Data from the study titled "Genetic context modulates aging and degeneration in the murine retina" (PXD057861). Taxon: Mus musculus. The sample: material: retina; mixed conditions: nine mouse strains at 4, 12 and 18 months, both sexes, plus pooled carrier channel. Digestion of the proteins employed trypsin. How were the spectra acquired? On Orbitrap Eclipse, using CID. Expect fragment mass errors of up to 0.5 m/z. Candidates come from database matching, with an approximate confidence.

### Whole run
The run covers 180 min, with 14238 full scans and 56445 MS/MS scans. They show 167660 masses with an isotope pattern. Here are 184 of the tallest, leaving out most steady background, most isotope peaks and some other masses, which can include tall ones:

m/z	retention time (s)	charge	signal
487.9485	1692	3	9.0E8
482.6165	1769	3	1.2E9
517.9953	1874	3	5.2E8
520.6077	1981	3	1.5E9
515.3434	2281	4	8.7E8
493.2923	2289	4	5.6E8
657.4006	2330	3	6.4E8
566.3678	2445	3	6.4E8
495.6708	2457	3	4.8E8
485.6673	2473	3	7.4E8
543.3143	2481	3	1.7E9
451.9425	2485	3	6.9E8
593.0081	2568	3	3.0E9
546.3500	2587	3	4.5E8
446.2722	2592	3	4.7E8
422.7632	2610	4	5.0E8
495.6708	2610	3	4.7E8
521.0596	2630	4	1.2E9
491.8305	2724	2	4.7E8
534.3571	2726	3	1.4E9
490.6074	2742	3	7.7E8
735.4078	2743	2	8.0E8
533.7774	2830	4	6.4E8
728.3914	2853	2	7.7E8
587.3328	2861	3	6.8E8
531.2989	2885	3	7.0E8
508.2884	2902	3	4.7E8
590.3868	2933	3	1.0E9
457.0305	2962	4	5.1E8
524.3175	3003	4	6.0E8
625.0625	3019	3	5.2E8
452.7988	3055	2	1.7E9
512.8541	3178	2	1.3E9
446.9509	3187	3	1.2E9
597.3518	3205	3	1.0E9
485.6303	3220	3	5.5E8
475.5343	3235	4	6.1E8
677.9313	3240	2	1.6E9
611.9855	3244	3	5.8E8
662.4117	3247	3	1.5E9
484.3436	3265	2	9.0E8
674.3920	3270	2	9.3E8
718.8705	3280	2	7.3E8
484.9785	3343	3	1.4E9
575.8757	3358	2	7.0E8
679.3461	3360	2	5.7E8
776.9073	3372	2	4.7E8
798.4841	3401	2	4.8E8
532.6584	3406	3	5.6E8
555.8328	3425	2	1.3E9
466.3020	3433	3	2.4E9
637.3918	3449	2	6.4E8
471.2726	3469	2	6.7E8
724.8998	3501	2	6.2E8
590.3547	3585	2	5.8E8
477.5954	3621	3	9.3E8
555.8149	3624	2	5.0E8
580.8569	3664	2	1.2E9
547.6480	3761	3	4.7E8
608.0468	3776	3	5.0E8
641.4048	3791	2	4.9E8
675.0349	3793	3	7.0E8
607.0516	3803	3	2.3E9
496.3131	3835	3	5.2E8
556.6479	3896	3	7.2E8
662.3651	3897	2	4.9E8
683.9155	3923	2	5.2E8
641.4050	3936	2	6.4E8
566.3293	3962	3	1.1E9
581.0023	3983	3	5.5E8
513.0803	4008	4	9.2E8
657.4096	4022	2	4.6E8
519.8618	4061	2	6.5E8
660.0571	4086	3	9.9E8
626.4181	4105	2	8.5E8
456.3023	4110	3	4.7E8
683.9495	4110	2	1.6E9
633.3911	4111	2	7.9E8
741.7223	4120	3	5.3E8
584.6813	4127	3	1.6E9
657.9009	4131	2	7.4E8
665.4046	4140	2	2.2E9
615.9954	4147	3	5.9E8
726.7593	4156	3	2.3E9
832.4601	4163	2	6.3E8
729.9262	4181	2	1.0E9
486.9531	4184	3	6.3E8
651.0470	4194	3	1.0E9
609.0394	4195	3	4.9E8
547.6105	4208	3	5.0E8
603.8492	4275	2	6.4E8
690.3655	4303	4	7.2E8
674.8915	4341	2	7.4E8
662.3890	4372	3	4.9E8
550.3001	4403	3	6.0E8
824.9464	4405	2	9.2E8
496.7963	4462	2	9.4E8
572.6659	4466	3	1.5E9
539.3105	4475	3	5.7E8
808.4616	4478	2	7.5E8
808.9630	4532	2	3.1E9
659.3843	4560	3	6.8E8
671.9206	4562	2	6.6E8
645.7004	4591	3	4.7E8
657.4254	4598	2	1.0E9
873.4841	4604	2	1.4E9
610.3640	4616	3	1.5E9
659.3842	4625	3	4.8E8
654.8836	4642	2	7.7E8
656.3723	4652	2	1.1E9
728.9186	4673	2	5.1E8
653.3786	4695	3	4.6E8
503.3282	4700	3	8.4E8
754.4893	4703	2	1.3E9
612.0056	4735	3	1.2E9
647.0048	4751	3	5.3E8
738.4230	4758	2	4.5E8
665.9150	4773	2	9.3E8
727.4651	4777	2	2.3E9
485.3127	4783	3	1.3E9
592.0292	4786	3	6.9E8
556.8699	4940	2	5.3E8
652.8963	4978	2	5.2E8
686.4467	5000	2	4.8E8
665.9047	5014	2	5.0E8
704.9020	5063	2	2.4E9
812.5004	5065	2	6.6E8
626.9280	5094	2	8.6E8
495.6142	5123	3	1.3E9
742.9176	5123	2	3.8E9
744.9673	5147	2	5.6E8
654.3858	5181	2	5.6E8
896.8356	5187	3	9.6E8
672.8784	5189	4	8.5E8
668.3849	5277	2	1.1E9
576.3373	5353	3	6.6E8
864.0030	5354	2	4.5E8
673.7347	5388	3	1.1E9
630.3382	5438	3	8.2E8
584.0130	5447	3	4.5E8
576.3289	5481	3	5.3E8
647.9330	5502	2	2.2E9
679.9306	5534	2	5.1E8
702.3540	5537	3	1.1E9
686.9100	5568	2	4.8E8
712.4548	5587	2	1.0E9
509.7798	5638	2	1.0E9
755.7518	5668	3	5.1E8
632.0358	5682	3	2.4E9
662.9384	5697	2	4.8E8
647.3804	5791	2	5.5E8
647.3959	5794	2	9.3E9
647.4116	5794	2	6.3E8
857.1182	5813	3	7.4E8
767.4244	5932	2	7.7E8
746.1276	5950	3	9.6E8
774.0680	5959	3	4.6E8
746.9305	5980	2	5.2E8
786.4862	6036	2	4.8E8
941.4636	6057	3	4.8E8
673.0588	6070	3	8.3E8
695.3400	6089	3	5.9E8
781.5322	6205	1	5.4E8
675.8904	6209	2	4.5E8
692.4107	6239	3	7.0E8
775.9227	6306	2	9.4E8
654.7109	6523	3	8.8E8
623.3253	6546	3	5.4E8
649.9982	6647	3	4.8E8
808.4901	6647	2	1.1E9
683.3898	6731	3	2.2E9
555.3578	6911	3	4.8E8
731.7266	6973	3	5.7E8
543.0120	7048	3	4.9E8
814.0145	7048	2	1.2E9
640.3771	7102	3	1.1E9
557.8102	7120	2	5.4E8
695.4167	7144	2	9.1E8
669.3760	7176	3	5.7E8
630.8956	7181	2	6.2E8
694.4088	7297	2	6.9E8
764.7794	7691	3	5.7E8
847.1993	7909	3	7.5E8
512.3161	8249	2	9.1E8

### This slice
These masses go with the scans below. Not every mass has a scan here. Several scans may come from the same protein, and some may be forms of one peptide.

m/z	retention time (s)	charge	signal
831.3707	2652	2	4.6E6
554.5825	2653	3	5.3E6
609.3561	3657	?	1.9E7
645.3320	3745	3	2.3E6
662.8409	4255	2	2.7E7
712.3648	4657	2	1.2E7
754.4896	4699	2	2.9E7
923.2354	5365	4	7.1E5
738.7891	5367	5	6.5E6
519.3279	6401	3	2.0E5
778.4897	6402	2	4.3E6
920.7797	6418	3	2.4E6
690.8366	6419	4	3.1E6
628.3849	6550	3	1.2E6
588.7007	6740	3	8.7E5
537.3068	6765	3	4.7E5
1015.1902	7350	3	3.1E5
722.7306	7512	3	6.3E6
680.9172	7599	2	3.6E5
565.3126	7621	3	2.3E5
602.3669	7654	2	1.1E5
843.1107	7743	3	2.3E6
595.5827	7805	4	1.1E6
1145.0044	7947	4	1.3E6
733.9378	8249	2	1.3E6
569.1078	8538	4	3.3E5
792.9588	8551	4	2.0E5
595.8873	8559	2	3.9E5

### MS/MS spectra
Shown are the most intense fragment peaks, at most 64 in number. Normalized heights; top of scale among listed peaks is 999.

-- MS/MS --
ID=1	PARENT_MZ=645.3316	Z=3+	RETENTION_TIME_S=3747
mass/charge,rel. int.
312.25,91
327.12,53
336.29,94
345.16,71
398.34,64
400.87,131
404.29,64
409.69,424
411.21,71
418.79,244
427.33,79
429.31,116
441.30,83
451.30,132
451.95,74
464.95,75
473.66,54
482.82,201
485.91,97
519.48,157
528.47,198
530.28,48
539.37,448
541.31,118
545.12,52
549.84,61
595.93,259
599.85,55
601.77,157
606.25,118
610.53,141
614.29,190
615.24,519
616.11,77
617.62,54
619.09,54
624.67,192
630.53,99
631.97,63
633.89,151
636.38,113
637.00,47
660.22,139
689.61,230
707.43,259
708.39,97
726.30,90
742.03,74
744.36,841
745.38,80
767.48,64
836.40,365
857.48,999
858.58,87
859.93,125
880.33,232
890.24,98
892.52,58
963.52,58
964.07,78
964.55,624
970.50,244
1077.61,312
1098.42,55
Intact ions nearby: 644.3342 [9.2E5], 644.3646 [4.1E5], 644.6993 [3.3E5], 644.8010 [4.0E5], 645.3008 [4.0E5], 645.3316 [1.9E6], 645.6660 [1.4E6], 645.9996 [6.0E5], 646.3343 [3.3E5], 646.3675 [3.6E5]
Putative peptide: (tmtpro)-VDSTEQIIESSEHR, confident, 99%
Peaks accounted for:
y(2)	312.25
b(1)	404.29
y(7)++	429.31
y(3)	441.30
y(8)++	485.91
b(2)	519.48
b(7)-H2O++	530.28
b(7)++	539.37
y(9)++	549.84
b(8)++	595.93
y(10)++	614.29
y(5)	615.24
y(5) 13C	616.11
b(4)	707.43
y(6)-H2O	726.30
y(6)	744.36
y(6) 13C	745.38
b(5)	836.40
y(7)	857.48
y(7) 13C	858.58
b(13)++	880.33
b(6)	964.55
y(8)	970.50
b(7)	1077.61

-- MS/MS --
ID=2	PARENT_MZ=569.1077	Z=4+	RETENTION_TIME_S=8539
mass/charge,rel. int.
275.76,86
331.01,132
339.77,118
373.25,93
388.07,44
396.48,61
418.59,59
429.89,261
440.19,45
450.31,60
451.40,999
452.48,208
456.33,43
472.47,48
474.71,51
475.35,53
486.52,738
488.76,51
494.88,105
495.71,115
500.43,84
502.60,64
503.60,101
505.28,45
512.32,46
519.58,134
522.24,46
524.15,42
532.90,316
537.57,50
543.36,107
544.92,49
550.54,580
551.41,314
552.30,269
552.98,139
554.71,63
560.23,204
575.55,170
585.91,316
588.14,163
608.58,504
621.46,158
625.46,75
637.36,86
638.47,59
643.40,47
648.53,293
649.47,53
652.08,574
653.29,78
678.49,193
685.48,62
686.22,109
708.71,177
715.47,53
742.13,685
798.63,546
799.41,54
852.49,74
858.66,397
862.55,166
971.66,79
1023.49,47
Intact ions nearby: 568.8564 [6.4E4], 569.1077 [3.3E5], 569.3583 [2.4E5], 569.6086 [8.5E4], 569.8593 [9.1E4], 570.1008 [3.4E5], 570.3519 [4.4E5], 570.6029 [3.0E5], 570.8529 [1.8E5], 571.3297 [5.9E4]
Putative peptide: (tmtpro)-TLEPLIQAAQLLQVK(tmtpro), confident, 99%
Peaks accounted for:
y(2)++	275.76
y(4)++	396.48
b(5)++	429.89
y(1)	451.40
y(1) 13C	452.48
b(6)++	486.52
b(2)	519.58
y(2)	550.54
b(8)++	585.91
y(8)++	588.14
b(9)++	621.46
b(3)	648.53
b(3) 13C	649.47
y(9)++	652.08
y(3)	678.49
b(10)++	685.48
y(10)++	708.71
b(11)++	742.13
b(12)++	798.63
b(5)	858.66
b(13)++	862.55
b(6)	971.66

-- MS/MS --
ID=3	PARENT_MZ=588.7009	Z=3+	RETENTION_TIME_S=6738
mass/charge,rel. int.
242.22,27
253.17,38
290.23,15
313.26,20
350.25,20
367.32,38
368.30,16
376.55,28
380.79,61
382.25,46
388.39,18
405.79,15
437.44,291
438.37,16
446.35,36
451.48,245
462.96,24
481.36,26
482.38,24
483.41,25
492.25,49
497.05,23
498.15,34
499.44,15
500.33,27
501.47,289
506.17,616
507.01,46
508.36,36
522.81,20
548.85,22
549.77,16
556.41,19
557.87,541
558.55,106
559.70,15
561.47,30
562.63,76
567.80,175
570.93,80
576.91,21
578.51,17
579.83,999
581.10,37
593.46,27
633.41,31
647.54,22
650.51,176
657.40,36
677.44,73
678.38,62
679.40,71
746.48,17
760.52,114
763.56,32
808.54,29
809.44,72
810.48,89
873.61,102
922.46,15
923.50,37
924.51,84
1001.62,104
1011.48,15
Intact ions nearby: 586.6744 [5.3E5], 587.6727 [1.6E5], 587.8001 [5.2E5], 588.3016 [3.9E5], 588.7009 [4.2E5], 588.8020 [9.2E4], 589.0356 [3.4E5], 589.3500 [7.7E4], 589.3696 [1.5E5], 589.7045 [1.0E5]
Putative peptide: (tmtpro)-VDQLLQLAQK(tmtpro), confident, 99%
Peaks accounted for:
b(5)++	437.44
y(5)++	446.35
y(1)	451.48
b(6)++ or b(2)-H2O	501.47
b(7)++	557.87
y(2)-H2O	561.47
b(8)++	593.46
b(3)	647.54
y(3)	650.51
b(4)	760.52
y(4)	763.56
b(5)	873.61
b(6)	1001.62

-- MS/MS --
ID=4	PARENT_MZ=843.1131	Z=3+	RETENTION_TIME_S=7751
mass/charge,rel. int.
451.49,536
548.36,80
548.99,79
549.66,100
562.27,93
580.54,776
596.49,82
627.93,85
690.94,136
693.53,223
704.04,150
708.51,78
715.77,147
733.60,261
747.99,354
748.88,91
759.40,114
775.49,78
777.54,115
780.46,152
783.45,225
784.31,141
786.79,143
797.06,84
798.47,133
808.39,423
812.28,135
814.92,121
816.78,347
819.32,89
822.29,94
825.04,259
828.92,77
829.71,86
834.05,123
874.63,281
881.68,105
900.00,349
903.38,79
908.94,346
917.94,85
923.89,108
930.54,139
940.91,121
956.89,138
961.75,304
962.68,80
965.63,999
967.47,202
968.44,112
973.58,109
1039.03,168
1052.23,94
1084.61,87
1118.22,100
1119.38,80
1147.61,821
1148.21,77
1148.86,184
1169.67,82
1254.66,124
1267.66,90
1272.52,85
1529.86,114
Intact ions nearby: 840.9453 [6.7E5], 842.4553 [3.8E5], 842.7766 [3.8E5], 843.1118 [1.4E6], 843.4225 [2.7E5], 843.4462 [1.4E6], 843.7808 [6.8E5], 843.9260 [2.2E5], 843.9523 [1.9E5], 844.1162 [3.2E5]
Putative peptide: (tmtpro)-DVDVIDWPWSETSLEK(tmtpro), confident, 99%
Peaks accounted for:
y(1)	451.49
y(7)++	549.66
y(2)	580.54
y(9)++	690.94
y(3)	693.53
b(4)	733.60
b(10)++	759.40
y(4)	780.46
b(12)++	874.63
y(5)	881.68
b(13)-H2O++	908.94
b(6)	961.75
b(6) 13C	962.68
b(14)-H2O++	965.63
b(15)++	1039.03
b(7)	1147.61

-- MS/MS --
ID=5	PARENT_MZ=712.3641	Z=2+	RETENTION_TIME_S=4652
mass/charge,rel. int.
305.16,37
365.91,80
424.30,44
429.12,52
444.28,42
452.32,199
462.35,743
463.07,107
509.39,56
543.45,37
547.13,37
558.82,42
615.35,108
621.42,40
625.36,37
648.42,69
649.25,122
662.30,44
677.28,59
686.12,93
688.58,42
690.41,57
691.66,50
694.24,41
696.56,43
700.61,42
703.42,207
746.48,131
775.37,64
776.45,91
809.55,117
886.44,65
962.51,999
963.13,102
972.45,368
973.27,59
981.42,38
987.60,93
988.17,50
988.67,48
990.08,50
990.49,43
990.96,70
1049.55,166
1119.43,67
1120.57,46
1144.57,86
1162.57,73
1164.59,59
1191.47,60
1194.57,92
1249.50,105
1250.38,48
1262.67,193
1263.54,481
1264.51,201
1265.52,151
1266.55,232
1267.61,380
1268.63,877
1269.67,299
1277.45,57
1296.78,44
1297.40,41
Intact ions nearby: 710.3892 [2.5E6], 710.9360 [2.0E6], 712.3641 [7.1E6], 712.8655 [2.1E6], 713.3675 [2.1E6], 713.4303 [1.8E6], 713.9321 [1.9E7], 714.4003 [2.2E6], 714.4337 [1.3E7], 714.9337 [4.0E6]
Putative peptide: (tmtpro)-FYMTDSISR, confident, 99%
Peaks accounted for:
a(1)	424.30
y(4)-H2O	444.28
b(1)	452.32
y(4)	462.35
b(2)	615.35
precursor-H2O++	703.42
b(3)	746.48
y(7)	809.55
b(5)	962.51
y(8)	972.45
y(8) 13C	973.27
b(6)	1049.55
b(7)-H2O	1144.57
b(7)	1162.57

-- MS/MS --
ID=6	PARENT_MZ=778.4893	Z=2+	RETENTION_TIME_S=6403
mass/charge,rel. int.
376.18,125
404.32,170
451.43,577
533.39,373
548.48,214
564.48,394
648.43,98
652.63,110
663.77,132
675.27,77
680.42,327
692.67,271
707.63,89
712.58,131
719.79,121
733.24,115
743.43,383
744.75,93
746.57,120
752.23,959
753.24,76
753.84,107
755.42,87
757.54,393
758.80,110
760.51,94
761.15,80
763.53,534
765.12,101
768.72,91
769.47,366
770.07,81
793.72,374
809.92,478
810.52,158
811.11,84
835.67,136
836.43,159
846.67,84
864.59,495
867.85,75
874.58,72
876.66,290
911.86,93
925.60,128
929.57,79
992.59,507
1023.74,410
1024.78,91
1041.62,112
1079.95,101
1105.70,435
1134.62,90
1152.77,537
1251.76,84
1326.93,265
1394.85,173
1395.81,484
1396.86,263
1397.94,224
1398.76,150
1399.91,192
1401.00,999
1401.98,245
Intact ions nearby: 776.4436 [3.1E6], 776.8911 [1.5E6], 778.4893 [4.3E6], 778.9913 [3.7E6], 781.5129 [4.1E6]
Putative peptide: (tmtpro)-VEFLAQLK(tmtpro), confident, 99%
Peaks accounted for:
b(1)	404.32
y(1)	451.43
b(2)	533.39
y(2)	564.48
b(3)	680.42
y(3)	692.67
y(4)-NH3	746.57
y(4)	763.53
precursor-H2O++	769.47
b(5)-H2O	846.67
b(5)	864.59
y(5)	876.66
b(6)	992.59
y(6)	1023.74
y(6) 13C	1024.78
b(7)	1105.70
y(7)	1152.77

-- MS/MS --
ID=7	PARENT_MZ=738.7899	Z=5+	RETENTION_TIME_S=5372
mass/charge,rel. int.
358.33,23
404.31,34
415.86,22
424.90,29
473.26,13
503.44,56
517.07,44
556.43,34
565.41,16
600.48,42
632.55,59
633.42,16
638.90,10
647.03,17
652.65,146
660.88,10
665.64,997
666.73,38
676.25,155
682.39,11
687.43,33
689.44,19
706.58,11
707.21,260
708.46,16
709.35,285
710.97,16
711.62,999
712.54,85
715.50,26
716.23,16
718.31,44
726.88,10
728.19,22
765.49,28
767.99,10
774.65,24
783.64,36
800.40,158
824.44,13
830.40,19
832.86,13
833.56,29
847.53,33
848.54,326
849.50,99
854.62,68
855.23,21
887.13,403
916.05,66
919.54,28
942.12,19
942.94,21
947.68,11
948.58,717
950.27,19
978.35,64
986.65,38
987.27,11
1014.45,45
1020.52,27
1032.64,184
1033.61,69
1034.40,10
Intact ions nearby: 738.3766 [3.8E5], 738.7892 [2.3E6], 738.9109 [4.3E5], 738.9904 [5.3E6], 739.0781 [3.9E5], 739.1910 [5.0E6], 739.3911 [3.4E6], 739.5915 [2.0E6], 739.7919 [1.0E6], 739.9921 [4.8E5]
Putative peptide: (tmtpro)-VVETDPSPYC(cam)IVAPDTVIHC(cam)EGEPIK(tmtpro)R, confident, 99%
Peaks accounted for:
b(1)	404.31
b(2)	503.44
b(3)	632.55
b(3) 13C	633.42
y(14)+++	652.65
y(15)+++	676.25
y(16)+++	709.35
y(18)+++	800.40
b(5)	848.54
b(5) 13C	849.50
y(20)+++	887.13
y(22)+++	948.58
y(14)++	978.35
b(7)	1032.64
b(7) 13C	1033.61

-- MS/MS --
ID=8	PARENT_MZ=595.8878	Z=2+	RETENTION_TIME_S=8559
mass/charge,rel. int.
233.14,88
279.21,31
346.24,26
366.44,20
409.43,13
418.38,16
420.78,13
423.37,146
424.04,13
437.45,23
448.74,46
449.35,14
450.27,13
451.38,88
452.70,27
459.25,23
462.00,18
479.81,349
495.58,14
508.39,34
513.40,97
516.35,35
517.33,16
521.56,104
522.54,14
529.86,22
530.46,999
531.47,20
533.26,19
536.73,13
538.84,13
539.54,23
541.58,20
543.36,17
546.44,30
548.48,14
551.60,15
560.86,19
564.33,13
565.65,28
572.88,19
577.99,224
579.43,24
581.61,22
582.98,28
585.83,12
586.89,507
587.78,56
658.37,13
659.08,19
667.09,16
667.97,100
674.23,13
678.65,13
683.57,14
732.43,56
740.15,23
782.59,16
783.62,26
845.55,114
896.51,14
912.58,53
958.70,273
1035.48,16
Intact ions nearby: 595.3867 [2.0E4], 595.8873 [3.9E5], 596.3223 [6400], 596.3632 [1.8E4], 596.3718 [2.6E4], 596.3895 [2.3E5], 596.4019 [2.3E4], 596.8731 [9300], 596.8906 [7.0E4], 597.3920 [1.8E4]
Putative peptide: (tmtpro)-IVSQLLTL, confident, 99%
Peaks accounted for:
y(2)	233.14
y(3)	346.24
y(4)	459.25
precursor-H2O++	586.89
b(4)	732.43
b(5)	845.55
b(6)	958.70

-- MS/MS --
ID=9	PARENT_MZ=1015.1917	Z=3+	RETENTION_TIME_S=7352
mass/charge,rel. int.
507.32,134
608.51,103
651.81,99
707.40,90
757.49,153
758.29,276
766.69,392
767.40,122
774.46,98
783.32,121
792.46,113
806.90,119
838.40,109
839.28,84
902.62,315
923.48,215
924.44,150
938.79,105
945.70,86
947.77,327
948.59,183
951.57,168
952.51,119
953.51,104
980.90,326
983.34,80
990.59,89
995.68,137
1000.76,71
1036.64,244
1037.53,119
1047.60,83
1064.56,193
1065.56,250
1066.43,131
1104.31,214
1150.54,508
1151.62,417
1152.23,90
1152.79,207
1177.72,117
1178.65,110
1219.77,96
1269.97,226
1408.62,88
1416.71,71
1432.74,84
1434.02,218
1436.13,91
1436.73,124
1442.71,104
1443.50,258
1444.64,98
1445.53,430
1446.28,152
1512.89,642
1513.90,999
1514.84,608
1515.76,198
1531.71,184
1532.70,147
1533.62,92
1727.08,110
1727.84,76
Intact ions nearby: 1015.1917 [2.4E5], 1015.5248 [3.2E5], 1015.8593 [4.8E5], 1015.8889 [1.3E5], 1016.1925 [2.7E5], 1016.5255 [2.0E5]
Putative peptide: (tmtpro)-SDTPSMLNPANVPTHLLLMC(cam)C(cam)VLR, confident, 99%
Peaks accounted for:
b(2)	507.32
b(3)	608.51
y(5)	707.40
b(12)++	766.69
b(5)-H2O	774.46
b(5)	792.46
y(6)	838.40
b(6)	923.48
b(6) 13C	924.44
y(16)++	947.77
y(7)	951.57
y(7) 13C	952.51
b(16)++	990.59
y(17)-H2O++	995.68
b(7)	1036.64
b(7) 13C	1037.53
y(8)	1064.56
b(8)	1150.54
b(8) 13C	1151.62
y(9)	1177.72
b(11)	1432.74
y(12)	1512.89
b(12)	1531.71
b(12) 13C	1532.70

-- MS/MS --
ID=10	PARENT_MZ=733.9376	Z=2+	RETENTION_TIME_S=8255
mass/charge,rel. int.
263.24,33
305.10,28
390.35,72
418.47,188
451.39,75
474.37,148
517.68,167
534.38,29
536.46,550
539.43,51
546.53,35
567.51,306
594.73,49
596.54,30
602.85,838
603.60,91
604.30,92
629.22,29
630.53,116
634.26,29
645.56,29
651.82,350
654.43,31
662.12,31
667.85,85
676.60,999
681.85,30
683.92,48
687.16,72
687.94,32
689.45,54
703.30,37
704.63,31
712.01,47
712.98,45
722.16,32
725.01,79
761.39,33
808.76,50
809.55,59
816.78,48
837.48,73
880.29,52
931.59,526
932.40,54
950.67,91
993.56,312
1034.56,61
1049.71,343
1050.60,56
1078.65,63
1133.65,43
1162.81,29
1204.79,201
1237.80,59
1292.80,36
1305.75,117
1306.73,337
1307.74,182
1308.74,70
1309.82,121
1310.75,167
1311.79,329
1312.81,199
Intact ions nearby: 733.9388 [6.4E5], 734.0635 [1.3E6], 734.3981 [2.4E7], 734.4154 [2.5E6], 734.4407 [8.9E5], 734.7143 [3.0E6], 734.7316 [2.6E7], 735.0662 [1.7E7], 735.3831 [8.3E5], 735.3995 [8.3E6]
Putative peptide: (tmtpro)-IVIWDFLTR, confident, 99%
Peaks accounted for:
a(1)	390.35
b(1)	418.47
b(2)	517.68
y(4)	536.46
b(3)	630.53
b(4)	816.78
y(6)	837.48
b(5)	931.59
b(5) 13C	932.40
y(7)	950.67
y(8)	1049.71
y(8) 13C	1050.60
b(6)	1078.65
b(8)	1292.80

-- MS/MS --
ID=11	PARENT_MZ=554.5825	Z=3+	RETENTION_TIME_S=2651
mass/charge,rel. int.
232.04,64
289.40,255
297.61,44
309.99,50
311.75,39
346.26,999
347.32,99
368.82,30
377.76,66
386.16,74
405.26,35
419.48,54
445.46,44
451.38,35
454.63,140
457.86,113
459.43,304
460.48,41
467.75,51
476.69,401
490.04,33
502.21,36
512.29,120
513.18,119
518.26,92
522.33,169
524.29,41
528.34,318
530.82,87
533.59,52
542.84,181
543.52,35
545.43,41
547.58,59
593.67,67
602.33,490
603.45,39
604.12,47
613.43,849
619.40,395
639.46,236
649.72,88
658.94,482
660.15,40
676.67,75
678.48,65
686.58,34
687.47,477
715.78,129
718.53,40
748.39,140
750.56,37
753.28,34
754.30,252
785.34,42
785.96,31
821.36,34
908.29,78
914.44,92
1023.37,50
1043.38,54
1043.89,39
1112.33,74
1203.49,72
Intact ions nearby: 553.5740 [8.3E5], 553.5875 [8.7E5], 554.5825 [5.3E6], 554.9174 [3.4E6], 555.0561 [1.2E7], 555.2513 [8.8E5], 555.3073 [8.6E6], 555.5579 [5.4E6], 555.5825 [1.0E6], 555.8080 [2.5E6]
Putative peptide: (tmtpro)-NGYDC(cam)EC(cam)LGGGR, confident, 99%
Peaks accounted for:
y(3)	289.40
y(4)	346.26
b(1)	419.48
y(8)++	454.63
b(5)++	457.86
y(5)	459.43
y(5) 13C	460.48
y(9)++	512.29
b(6)++	522.33
b(7)++	602.33
y(11)-H2O++	613.43
y(6)	619.40
b(3)	639.46
b(8)-H2O++	649.72
b(8)++	658.94
b(9)++	687.47
b(10)++	715.78
y(7)	748.39
b(4)	754.30
b(5)	914.44
y(9)	1023.37
b(7)	1203.49

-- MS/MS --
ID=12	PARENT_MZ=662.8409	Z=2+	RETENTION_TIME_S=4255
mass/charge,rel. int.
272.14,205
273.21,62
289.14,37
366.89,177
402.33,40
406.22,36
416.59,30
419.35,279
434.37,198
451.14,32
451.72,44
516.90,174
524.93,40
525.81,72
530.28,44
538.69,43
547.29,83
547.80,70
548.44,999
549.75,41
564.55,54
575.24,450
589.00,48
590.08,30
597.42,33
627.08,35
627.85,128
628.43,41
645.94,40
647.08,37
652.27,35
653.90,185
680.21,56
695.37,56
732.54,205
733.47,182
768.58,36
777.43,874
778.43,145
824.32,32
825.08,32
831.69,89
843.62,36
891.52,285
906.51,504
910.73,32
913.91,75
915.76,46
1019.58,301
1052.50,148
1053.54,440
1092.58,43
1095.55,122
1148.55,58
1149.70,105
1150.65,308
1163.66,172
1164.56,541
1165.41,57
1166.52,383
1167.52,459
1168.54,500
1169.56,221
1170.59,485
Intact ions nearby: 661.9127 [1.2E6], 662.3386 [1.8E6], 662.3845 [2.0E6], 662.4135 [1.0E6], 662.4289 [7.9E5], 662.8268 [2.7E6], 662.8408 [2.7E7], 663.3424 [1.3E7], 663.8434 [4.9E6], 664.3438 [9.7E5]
Putative peptide: (tmtpro)-ELDDELMR, confident, 99%
Peaks accounted for:
y(2)-NH3	289.14
y(3)-NH3	402.33
y(3)	419.35
b(1)	434.37
y(4)-H2O	530.28
b(2)	547.29
y(4)	548.44
precursor-H2O++	653.90
b(4)	777.43
y(6)	778.43
y(7)	891.52
b(5)	906.51
b(6)	1019.58
b(7)	1150.65

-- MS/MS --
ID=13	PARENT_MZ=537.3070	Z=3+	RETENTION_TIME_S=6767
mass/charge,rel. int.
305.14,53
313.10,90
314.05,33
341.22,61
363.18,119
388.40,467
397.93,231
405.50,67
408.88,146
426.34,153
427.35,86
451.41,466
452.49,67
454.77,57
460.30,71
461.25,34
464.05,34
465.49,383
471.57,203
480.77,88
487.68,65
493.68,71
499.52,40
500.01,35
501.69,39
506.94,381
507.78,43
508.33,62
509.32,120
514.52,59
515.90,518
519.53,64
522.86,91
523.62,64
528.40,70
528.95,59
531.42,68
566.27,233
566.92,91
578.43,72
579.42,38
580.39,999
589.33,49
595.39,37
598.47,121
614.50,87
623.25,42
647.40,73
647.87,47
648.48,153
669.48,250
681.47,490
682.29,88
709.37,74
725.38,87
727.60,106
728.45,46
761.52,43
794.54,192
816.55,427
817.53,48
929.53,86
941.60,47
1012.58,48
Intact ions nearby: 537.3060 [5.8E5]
Putative peptide: (tmtpro)-GFC(cam)FIT(-h2o)FK(tmtpro), fairly confident, 90%
Peaks accounted for:
y(4)++	397.93
b(4)++	408.88
y(1)	451.41
y(1) 13C	452.49
b(5)++	465.49
y(5)++	471.57
b(6)++	506.94
b(2)	509.32
b(7)++	580.39
y(2)	598.47
b(3)	669.48
y(3)	681.47
y(3) 13C	682.29
y(4)	794.54
b(4)	816.55
b(4) 13C	817.53
b(5)	929.53
y(5)	941.60
b(6)	1012.58

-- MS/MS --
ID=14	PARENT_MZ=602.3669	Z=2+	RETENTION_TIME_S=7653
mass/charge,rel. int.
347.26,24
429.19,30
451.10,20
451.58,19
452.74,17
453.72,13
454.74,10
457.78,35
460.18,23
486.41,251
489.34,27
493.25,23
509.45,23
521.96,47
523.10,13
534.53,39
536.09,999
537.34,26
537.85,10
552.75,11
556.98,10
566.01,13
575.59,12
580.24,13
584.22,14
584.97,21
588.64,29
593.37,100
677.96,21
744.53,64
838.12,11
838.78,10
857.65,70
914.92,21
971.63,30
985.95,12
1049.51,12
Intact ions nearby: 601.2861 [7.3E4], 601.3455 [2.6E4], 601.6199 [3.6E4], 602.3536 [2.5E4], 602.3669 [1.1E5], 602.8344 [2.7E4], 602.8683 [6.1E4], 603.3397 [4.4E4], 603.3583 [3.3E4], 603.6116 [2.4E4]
Putative peptide: (tmtpro)-LAAAILGGVD, fairly confident, 90%
Peaks accounted for:
y(4)	347.26
y(5)	460.18
b(2)	489.34
precursor-H2O++	593.37
b(5)	744.53
b(6)	857.65
b(8)	971.63

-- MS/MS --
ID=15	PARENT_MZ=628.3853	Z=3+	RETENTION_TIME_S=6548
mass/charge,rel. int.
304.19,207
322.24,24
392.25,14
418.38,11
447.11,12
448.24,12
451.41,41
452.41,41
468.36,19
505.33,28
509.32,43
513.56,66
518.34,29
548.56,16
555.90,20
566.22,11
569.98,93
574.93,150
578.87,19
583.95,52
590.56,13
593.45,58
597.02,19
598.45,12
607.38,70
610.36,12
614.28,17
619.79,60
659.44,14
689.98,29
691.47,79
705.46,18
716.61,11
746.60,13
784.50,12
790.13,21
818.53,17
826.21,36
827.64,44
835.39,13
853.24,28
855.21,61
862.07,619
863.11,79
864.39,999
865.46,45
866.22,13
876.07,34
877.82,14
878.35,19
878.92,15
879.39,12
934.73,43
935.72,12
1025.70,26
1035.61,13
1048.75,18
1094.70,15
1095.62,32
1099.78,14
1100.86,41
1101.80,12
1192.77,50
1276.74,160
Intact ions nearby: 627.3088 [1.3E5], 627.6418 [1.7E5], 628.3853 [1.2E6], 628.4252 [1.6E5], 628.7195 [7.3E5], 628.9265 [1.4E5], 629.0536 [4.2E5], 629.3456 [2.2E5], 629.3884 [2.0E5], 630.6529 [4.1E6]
Putative peptide: (tmtpro)-SLWPFLIDK(tmtpro)R, confident, 99%
Peaks accounted for:
y(2)++	304.19
b(2)	505.33
y(2)	607.38
y(8)++	689.98
b(3)	691.47
b(9)++	855.21
y(6)	1095.62
y(7)	1192.77
b(8)	1276.74

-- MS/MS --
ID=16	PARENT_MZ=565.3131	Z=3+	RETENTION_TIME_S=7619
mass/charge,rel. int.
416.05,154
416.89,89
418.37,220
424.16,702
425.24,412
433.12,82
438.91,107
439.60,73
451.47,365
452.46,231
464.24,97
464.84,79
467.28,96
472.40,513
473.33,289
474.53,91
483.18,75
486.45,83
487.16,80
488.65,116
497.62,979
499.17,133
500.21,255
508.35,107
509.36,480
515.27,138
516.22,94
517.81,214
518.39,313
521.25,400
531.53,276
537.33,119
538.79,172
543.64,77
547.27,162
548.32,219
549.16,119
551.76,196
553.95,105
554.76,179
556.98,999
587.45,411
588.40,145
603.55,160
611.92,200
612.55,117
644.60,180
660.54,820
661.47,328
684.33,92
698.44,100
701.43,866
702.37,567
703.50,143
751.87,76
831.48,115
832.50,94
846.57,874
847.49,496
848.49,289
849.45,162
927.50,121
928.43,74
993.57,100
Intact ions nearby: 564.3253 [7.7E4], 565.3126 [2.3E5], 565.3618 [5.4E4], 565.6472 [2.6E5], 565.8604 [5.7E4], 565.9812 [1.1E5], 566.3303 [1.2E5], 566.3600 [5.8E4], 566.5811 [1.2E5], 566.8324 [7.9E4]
Putative peptide: (tmtpro)-LLEWFNDPSLR, confident, 99%
Peaks accounted for:
b(1)	418.37
y(4)	472.40
b(5)++	497.62
y(8)++	517.81
b(2)	531.53
y(5)	587.45
y(5) 13C	588.40
b(7)++	611.92
b(3) or b(8)++	660.54
y(6)	701.43
b(4)	846.57
b(4) 13C	847.49
b(5)	993.57

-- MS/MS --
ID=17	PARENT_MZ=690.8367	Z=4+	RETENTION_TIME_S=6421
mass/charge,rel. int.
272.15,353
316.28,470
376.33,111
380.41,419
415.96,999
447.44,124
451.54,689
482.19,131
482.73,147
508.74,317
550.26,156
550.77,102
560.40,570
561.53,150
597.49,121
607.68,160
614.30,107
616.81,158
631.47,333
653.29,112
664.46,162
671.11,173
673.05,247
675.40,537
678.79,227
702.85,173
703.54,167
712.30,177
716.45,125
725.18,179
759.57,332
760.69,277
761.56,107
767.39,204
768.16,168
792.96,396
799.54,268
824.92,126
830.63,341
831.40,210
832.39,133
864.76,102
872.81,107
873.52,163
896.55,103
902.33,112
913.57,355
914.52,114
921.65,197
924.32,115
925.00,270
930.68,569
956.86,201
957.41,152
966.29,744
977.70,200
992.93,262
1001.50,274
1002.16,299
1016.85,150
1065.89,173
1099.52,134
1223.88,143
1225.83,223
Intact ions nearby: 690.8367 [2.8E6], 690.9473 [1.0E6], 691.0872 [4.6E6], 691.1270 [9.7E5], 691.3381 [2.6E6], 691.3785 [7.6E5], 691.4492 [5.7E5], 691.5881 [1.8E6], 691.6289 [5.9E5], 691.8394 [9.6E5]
Putative peptide: (tmtpro)-AALAQAADC(cam)EVEQWNSDDPIPR, confident, 99%
Peaks accounted for:
y(2)	272.15
b(4)++	316.28
b(1)	376.33
b(5)++	380.41
b(6)++	415.96
b(2)	447.44
b(7)++	451.54
b(3)	560.40
b(3) 13C	561.53
y(5)	597.49
b(4)	631.47
y(11)++	678.79
b(11)++	702.85
b(5)	759.57
b(12)++	767.39
y(13)++	792.96
y(7)	799.54
b(6)	830.63
y(8)-NH3	896.55
y(8)	913.57
y(8) 13C	914.52
y(15)-H2O++	921.65
y(15)++	930.68
y(16)++	966.29
y(17)++	1001.50
y(18)++	1065.89
y(9)	1099.52

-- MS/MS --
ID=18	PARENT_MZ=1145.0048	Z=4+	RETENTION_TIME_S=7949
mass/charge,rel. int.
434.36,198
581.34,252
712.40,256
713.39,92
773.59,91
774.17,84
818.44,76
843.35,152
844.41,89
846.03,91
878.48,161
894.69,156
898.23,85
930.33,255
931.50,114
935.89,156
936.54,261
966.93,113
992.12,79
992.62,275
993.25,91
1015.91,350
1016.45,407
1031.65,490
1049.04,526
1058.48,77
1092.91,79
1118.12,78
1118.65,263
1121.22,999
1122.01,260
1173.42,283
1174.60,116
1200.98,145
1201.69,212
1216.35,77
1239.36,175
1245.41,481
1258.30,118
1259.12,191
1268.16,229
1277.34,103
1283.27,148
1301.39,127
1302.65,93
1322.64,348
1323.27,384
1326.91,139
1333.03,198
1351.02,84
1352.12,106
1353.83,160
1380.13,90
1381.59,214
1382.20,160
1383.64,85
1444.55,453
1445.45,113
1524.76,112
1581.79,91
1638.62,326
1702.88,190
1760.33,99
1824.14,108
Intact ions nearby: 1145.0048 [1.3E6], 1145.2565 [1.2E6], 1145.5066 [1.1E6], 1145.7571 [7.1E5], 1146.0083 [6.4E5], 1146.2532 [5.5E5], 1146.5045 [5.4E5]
Putative peptide: (tmtpro)-EGVMEFLLAN(deam)HPLDC(cam)PIC(cam)DQGGEC(cam)DLQDQSMMFGSDR, tentative, 40%; (tmtpro)-EGVMEFLLANHPLDC(cam)PIC(cam)DQGGEC(cam)DLQDQSMMFGSDR at M+1, doubtful, 30%; (tmtpro)-EGVMEFLLANHPLDC(cam)PIC(cam)DQ(deam)GGEC(cam)DLQDQSMMFGSDR, doubtful, 15%
Fragments explained for the leading candidate:
y(4) or b(1)	434.36
y(5)	581.34
y(6)	712.40
y(6) 13C	713.39
b(11)++	774.17
y(7)	843.35
y(7) 13C	844.41
y(8)	930.33
y(8) 13C	931.50
b(14)++	936.54
y(17)++	966.93
b(15)++	1016.45
y(9)	1058.48
y(10)	1173.42
y(10) 13C	1174.60
b(18)++	1201.69
b(19)++	1259.12
y(11)	1301.39
b(20)++	1323.27
b(21)++	1352.12
y(23)++	1353.83
b(22)++	1380.13
y(36)+++	1382.20
b(23)++	1444.55
b(24)++	1524.76
b(26)++	1638.62
b(27)++	1702.88
b(28)++	1760.33

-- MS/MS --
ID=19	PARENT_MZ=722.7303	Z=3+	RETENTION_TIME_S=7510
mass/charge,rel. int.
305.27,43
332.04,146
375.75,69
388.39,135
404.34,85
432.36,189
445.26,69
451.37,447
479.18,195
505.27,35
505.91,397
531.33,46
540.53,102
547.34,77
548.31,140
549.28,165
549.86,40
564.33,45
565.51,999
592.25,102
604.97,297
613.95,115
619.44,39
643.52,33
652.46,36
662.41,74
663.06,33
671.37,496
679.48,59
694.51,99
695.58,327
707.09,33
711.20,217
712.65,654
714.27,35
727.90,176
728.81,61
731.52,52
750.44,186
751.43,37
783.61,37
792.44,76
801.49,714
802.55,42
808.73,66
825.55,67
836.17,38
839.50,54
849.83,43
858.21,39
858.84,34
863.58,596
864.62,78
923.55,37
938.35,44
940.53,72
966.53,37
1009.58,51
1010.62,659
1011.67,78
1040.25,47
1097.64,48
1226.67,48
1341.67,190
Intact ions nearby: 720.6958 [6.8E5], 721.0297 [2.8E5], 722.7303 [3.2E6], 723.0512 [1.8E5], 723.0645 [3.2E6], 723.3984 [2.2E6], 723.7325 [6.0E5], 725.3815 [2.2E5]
Putative peptide: (tmtpro)-VTNMLFSEDLFNK(tmtpro), confident, 99%
Peaks accounted for:
b(1)	404.34
b(5)++	432.36
y(1)	451.37
b(6)++	505.91
b(7)-H2O++	540.53
y(2)-NH3	548.31
b(7)++	549.28
y(2)	565.51
b(8)-H2O++	604.97
b(8)++	613.95
b(3)	619.44
y(8)++	652.46
b(9)-H2O++	662.41
b(9)++	671.37
y(3)-H2O	694.51
y(3)	712.65
b(10)++	727.90
b(4)	750.44
b(4) 13C	751.43
b(11)-H2O++	792.44
b(11)++	801.49
y(4)	825.55
b(5)	863.58
b(5) 13C	864.62
y(5)-NH3	923.55
y(5)	940.53
b(6)	1010.62
b(6) 13C	1011.67
b(7)	1097.64
b(8)	1226.67
b(9)	1341.67

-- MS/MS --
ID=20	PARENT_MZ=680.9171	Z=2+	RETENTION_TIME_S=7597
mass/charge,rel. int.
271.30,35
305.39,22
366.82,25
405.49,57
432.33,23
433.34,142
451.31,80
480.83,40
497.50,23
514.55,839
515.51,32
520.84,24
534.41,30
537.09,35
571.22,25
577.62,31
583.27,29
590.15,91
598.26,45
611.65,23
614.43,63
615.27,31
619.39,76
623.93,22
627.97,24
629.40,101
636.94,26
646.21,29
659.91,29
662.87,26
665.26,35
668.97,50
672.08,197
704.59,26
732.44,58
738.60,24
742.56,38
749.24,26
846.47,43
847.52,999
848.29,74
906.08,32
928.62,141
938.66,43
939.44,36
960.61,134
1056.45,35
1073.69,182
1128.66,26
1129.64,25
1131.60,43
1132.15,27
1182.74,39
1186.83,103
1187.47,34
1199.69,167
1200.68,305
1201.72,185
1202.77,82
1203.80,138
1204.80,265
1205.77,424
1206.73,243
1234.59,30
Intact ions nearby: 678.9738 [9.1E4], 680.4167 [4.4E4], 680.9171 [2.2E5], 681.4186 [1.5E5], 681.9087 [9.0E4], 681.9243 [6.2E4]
Putative peptide: (tmtpro)-QWIDLLLR, confident, 99%
Peaks accounted for:
y(2)-NH3	271.30
b(1)	433.34
y(4)	514.55
y(4) 13C	515.51
b(2)	619.39
y(5)	629.40
precursor-H2O++	672.08
a(3)	704.59
b(3)	732.44
y(6)	742.56
b(4)	847.52
y(7)	928.62
b(5)	960.61
b(6)	1073.69
b(7)	1186.83

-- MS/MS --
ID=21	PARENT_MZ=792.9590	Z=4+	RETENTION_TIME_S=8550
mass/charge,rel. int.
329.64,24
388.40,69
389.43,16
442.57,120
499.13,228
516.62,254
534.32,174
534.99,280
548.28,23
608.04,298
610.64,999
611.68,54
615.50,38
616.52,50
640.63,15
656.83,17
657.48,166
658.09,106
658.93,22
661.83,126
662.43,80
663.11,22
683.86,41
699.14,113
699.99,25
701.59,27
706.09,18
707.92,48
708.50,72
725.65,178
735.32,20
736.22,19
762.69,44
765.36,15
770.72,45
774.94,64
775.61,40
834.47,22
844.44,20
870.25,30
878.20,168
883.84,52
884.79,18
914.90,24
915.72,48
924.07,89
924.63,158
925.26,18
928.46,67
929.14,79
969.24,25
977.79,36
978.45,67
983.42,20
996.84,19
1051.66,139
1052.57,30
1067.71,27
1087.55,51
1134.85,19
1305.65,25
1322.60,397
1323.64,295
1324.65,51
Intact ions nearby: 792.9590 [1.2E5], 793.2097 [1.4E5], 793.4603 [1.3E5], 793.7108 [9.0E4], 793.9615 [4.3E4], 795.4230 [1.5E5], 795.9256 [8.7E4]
Putative peptide: (tmtpro)-ALAPLLLAFVTK(tmtpro)PNGALETC(cam)SFAR, confident, 99%
Peaks accounted for:
b(6)++	442.57
b(7)++	499.13
b(8)++	534.32
b(9)++	608.04
b(4)	657.48
y(12)++	661.83
y(7)	870.25
y(13)++	878.20
b(12)++	924.07
y(14)++	928.46
y(8)	983.42
y(16)++	1051.66
b(8)	1067.71
y(12)	1322.60
y(12) 13C	1323.64

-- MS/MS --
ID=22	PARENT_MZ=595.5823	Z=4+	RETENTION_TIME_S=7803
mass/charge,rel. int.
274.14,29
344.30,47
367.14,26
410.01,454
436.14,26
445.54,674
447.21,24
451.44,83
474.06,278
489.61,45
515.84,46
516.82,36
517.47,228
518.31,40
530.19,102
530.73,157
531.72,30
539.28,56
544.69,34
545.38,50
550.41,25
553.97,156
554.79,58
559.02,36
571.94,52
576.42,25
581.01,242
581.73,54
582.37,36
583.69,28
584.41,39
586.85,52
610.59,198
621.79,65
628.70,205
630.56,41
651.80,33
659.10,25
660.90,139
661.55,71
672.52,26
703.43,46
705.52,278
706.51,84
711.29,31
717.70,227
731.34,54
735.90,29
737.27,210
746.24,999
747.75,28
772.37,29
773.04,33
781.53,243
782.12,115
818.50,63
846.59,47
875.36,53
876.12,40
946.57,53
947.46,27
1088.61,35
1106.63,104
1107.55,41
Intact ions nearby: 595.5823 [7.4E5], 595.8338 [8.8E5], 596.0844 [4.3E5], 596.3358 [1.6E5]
Putative peptide: (tmtpro)-ALSEIAGITLPYDTLDQVR, confident, 99%
Peaks accounted for:
y(2)	274.14
b(5)++	410.01
b(6)++	445.54
b(7)++	474.06
b(2)	489.61
y(4)	517.47
y(4) 13C	518.31
y(9)++	553.97
b(3)	576.42
b(9)++	581.01
y(10)++	610.59
b(10)-H2O++	628.70
y(5)	630.56
y(11)++	660.90
b(4)	705.52
b(4) 13C	706.51
y(12)++	717.70
y(6)	731.34
y(13)++	746.24
y(14)++	781.53
b(5)	818.50
y(7)	846.59
b(7)	946.57
b(7) 13C	947.46
y(9)	1106.63
y(9) 13C	1107.55

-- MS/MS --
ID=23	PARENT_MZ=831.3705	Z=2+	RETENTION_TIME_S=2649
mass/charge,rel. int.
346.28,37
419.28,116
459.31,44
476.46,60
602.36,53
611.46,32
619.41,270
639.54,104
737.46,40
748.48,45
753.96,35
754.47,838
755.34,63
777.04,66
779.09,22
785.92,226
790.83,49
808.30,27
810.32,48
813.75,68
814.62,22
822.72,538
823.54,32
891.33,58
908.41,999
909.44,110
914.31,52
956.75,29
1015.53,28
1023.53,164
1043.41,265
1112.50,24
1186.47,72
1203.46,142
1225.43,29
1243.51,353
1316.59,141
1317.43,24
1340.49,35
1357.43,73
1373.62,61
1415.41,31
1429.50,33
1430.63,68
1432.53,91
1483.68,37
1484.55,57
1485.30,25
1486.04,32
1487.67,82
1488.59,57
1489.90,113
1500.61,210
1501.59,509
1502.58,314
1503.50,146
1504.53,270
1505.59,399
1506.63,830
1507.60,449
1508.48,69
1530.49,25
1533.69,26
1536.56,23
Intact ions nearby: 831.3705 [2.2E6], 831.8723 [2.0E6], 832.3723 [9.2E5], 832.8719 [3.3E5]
The same neutral mass as scan 11, at another charge and at about the same time. The peaks in common include that scan's b(3), b(4), b(5), b(7), y(4), y(6), y(7) and y(9).
Putative peptide: (tmtpro)-NGYDC(cam)EC(cam)LGGGR, confident, 99%
Peaks accounted for:
y(4)	346.28
b(1)	419.28
b(2)	476.46
y(6)-NH3	602.36
a(3)	611.46
y(6)	619.41
b(3)	639.54
b(4)-NH3	737.46
y(7)	748.48
b(4)	754.47
b(4) 13C	755.34
precursor-H2O++	822.72
y(8)-NH3	891.33
y(8)	908.41
y(8) 13C	909.44
b(5)	914.31
a(6)	1015.53
y(9)	1023.53
b(6)	1043.41
b(7)	1203.46
y(11)-H2O	1225.43
y(11)	1243.51
b(8)	1316.59
b(8) 13C	1317.43
b(9)	1373.62
b(10)	1430.63
b(11)	1487.67
b(11) 13C	1488.59

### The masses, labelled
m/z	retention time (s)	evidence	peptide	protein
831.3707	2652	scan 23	(tmtpro)-NGYDC(cam)EC(cam)LGGGR	Phpt1
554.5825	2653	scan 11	(tmtpro)-NGYDC(cam)EC(cam)LGGGR	Phpt1
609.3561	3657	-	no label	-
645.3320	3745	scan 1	(tmtpro)-VDSTEQIIESSEHR	Impg2
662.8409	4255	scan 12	(tmtpro)-ELDDELMR	Crym
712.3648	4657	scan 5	(tmtpro)-FYMTDSISR	Ndufs1
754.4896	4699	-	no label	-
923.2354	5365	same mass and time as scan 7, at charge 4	(tmtpro)-VVETDPSPYC(cam)IVAPDTVIHC(cam)EGEPIK(tmtpro)R	Vcp
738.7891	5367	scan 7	(tmtpro)-VVETDPSPYC(cam)IVAPDTVIHC(cam)EGEPIK(tmtpro)R	Vcp
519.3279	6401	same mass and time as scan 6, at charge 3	(tmtpro)-VEFLAQLK(tmtpro)	Pip4k2b (or a close relative)
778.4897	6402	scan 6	(tmtpro)-VEFLAQLK(tmtpro)	Pip4k2b (or a close relative)
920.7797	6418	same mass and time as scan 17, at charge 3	(tmtpro)-AALAQAADC(cam)EVEQWNSDDPIPR	Grhpr
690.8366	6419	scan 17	(tmtpro)-AALAQAADC(cam)EVEQWNSDDPIPR	Grhpr
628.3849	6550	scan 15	(tmtpro)-SLWPFLIDK(tmtpro)R	Mat2b
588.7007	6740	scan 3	(tmtpro)-VDQLLQLAQK(tmtpro)	Abcb10
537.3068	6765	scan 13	(tmtpro)-GFC(cam)FIT(-h2o)FK(tmtpro)	Hnrnpd
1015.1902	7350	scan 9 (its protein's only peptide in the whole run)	(tmtpro)-SDTPSMLNPANVPTHLLLMC(cam)C(cam)VLR	Fam120c (rests on one peptide)
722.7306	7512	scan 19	(tmtpro)-VTNMLFSEDLFNK(tmtpro)	Impg2
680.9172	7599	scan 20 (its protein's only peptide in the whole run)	(tmtpro)-QWIDLLLR	Utp6 (rests on one peptide)
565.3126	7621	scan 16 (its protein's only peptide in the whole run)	(tmtpro)-LLEWFNDPSLR	Rapgef2 (rests on one peptide)
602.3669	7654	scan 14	(tmtpro)-LAAAILGGVD	Fbl (or a close relative)
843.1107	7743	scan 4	(tmtpro)-DVDVIDWPWSETSLEK(tmtpro)	Impg2
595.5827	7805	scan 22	(tmtpro)-ALSEIAGITLPYDTLDQVR	Ndufs1
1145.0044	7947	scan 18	(tmtpro)-EGVMEFLLAN(deam)HPLDC(cam)PIC(cam)DQGGEC(cam)DLQDQSMMFGSDR (modification uncertain)	Ndufs1
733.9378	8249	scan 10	(tmtpro)-IVIWDFLTR	Rbbp5
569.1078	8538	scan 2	(tmtpro)-TLEPLIQAAQLLQVK(tmtpro)	Myo5a
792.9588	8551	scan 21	(tmtpro)-ALAPLLLAFVTK(tmtpro)PNGALETC(cam)SFAR	Rangap1
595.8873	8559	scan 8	(tmtpro)-IVSQLLTL	Vcp

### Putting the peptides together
- Scans 1, 4 and 19: 3 peptides of Interphotoreceptor matrix proteoglycan 2 (Impg2, Q80XH2). These scans cover residues 615-630, 661-674 and 910-922 of its 1243 residues.
- Scans 5, 18 and 22: 3 peptides of NADH-ubiquinone oxidoreductase 75 kDa subunit, mitochondrial (Ndufs1, Q91VD9). These scans cover residues 114-150, 625-643 and 694-702 of its 727 residues.
- Scans 7 and 8: 2 peptides of Transitional endoplasmic reticulum ATPase (Vcp, Q01853). These scans cover residues 165-191 and 324-331 of its 806 residues.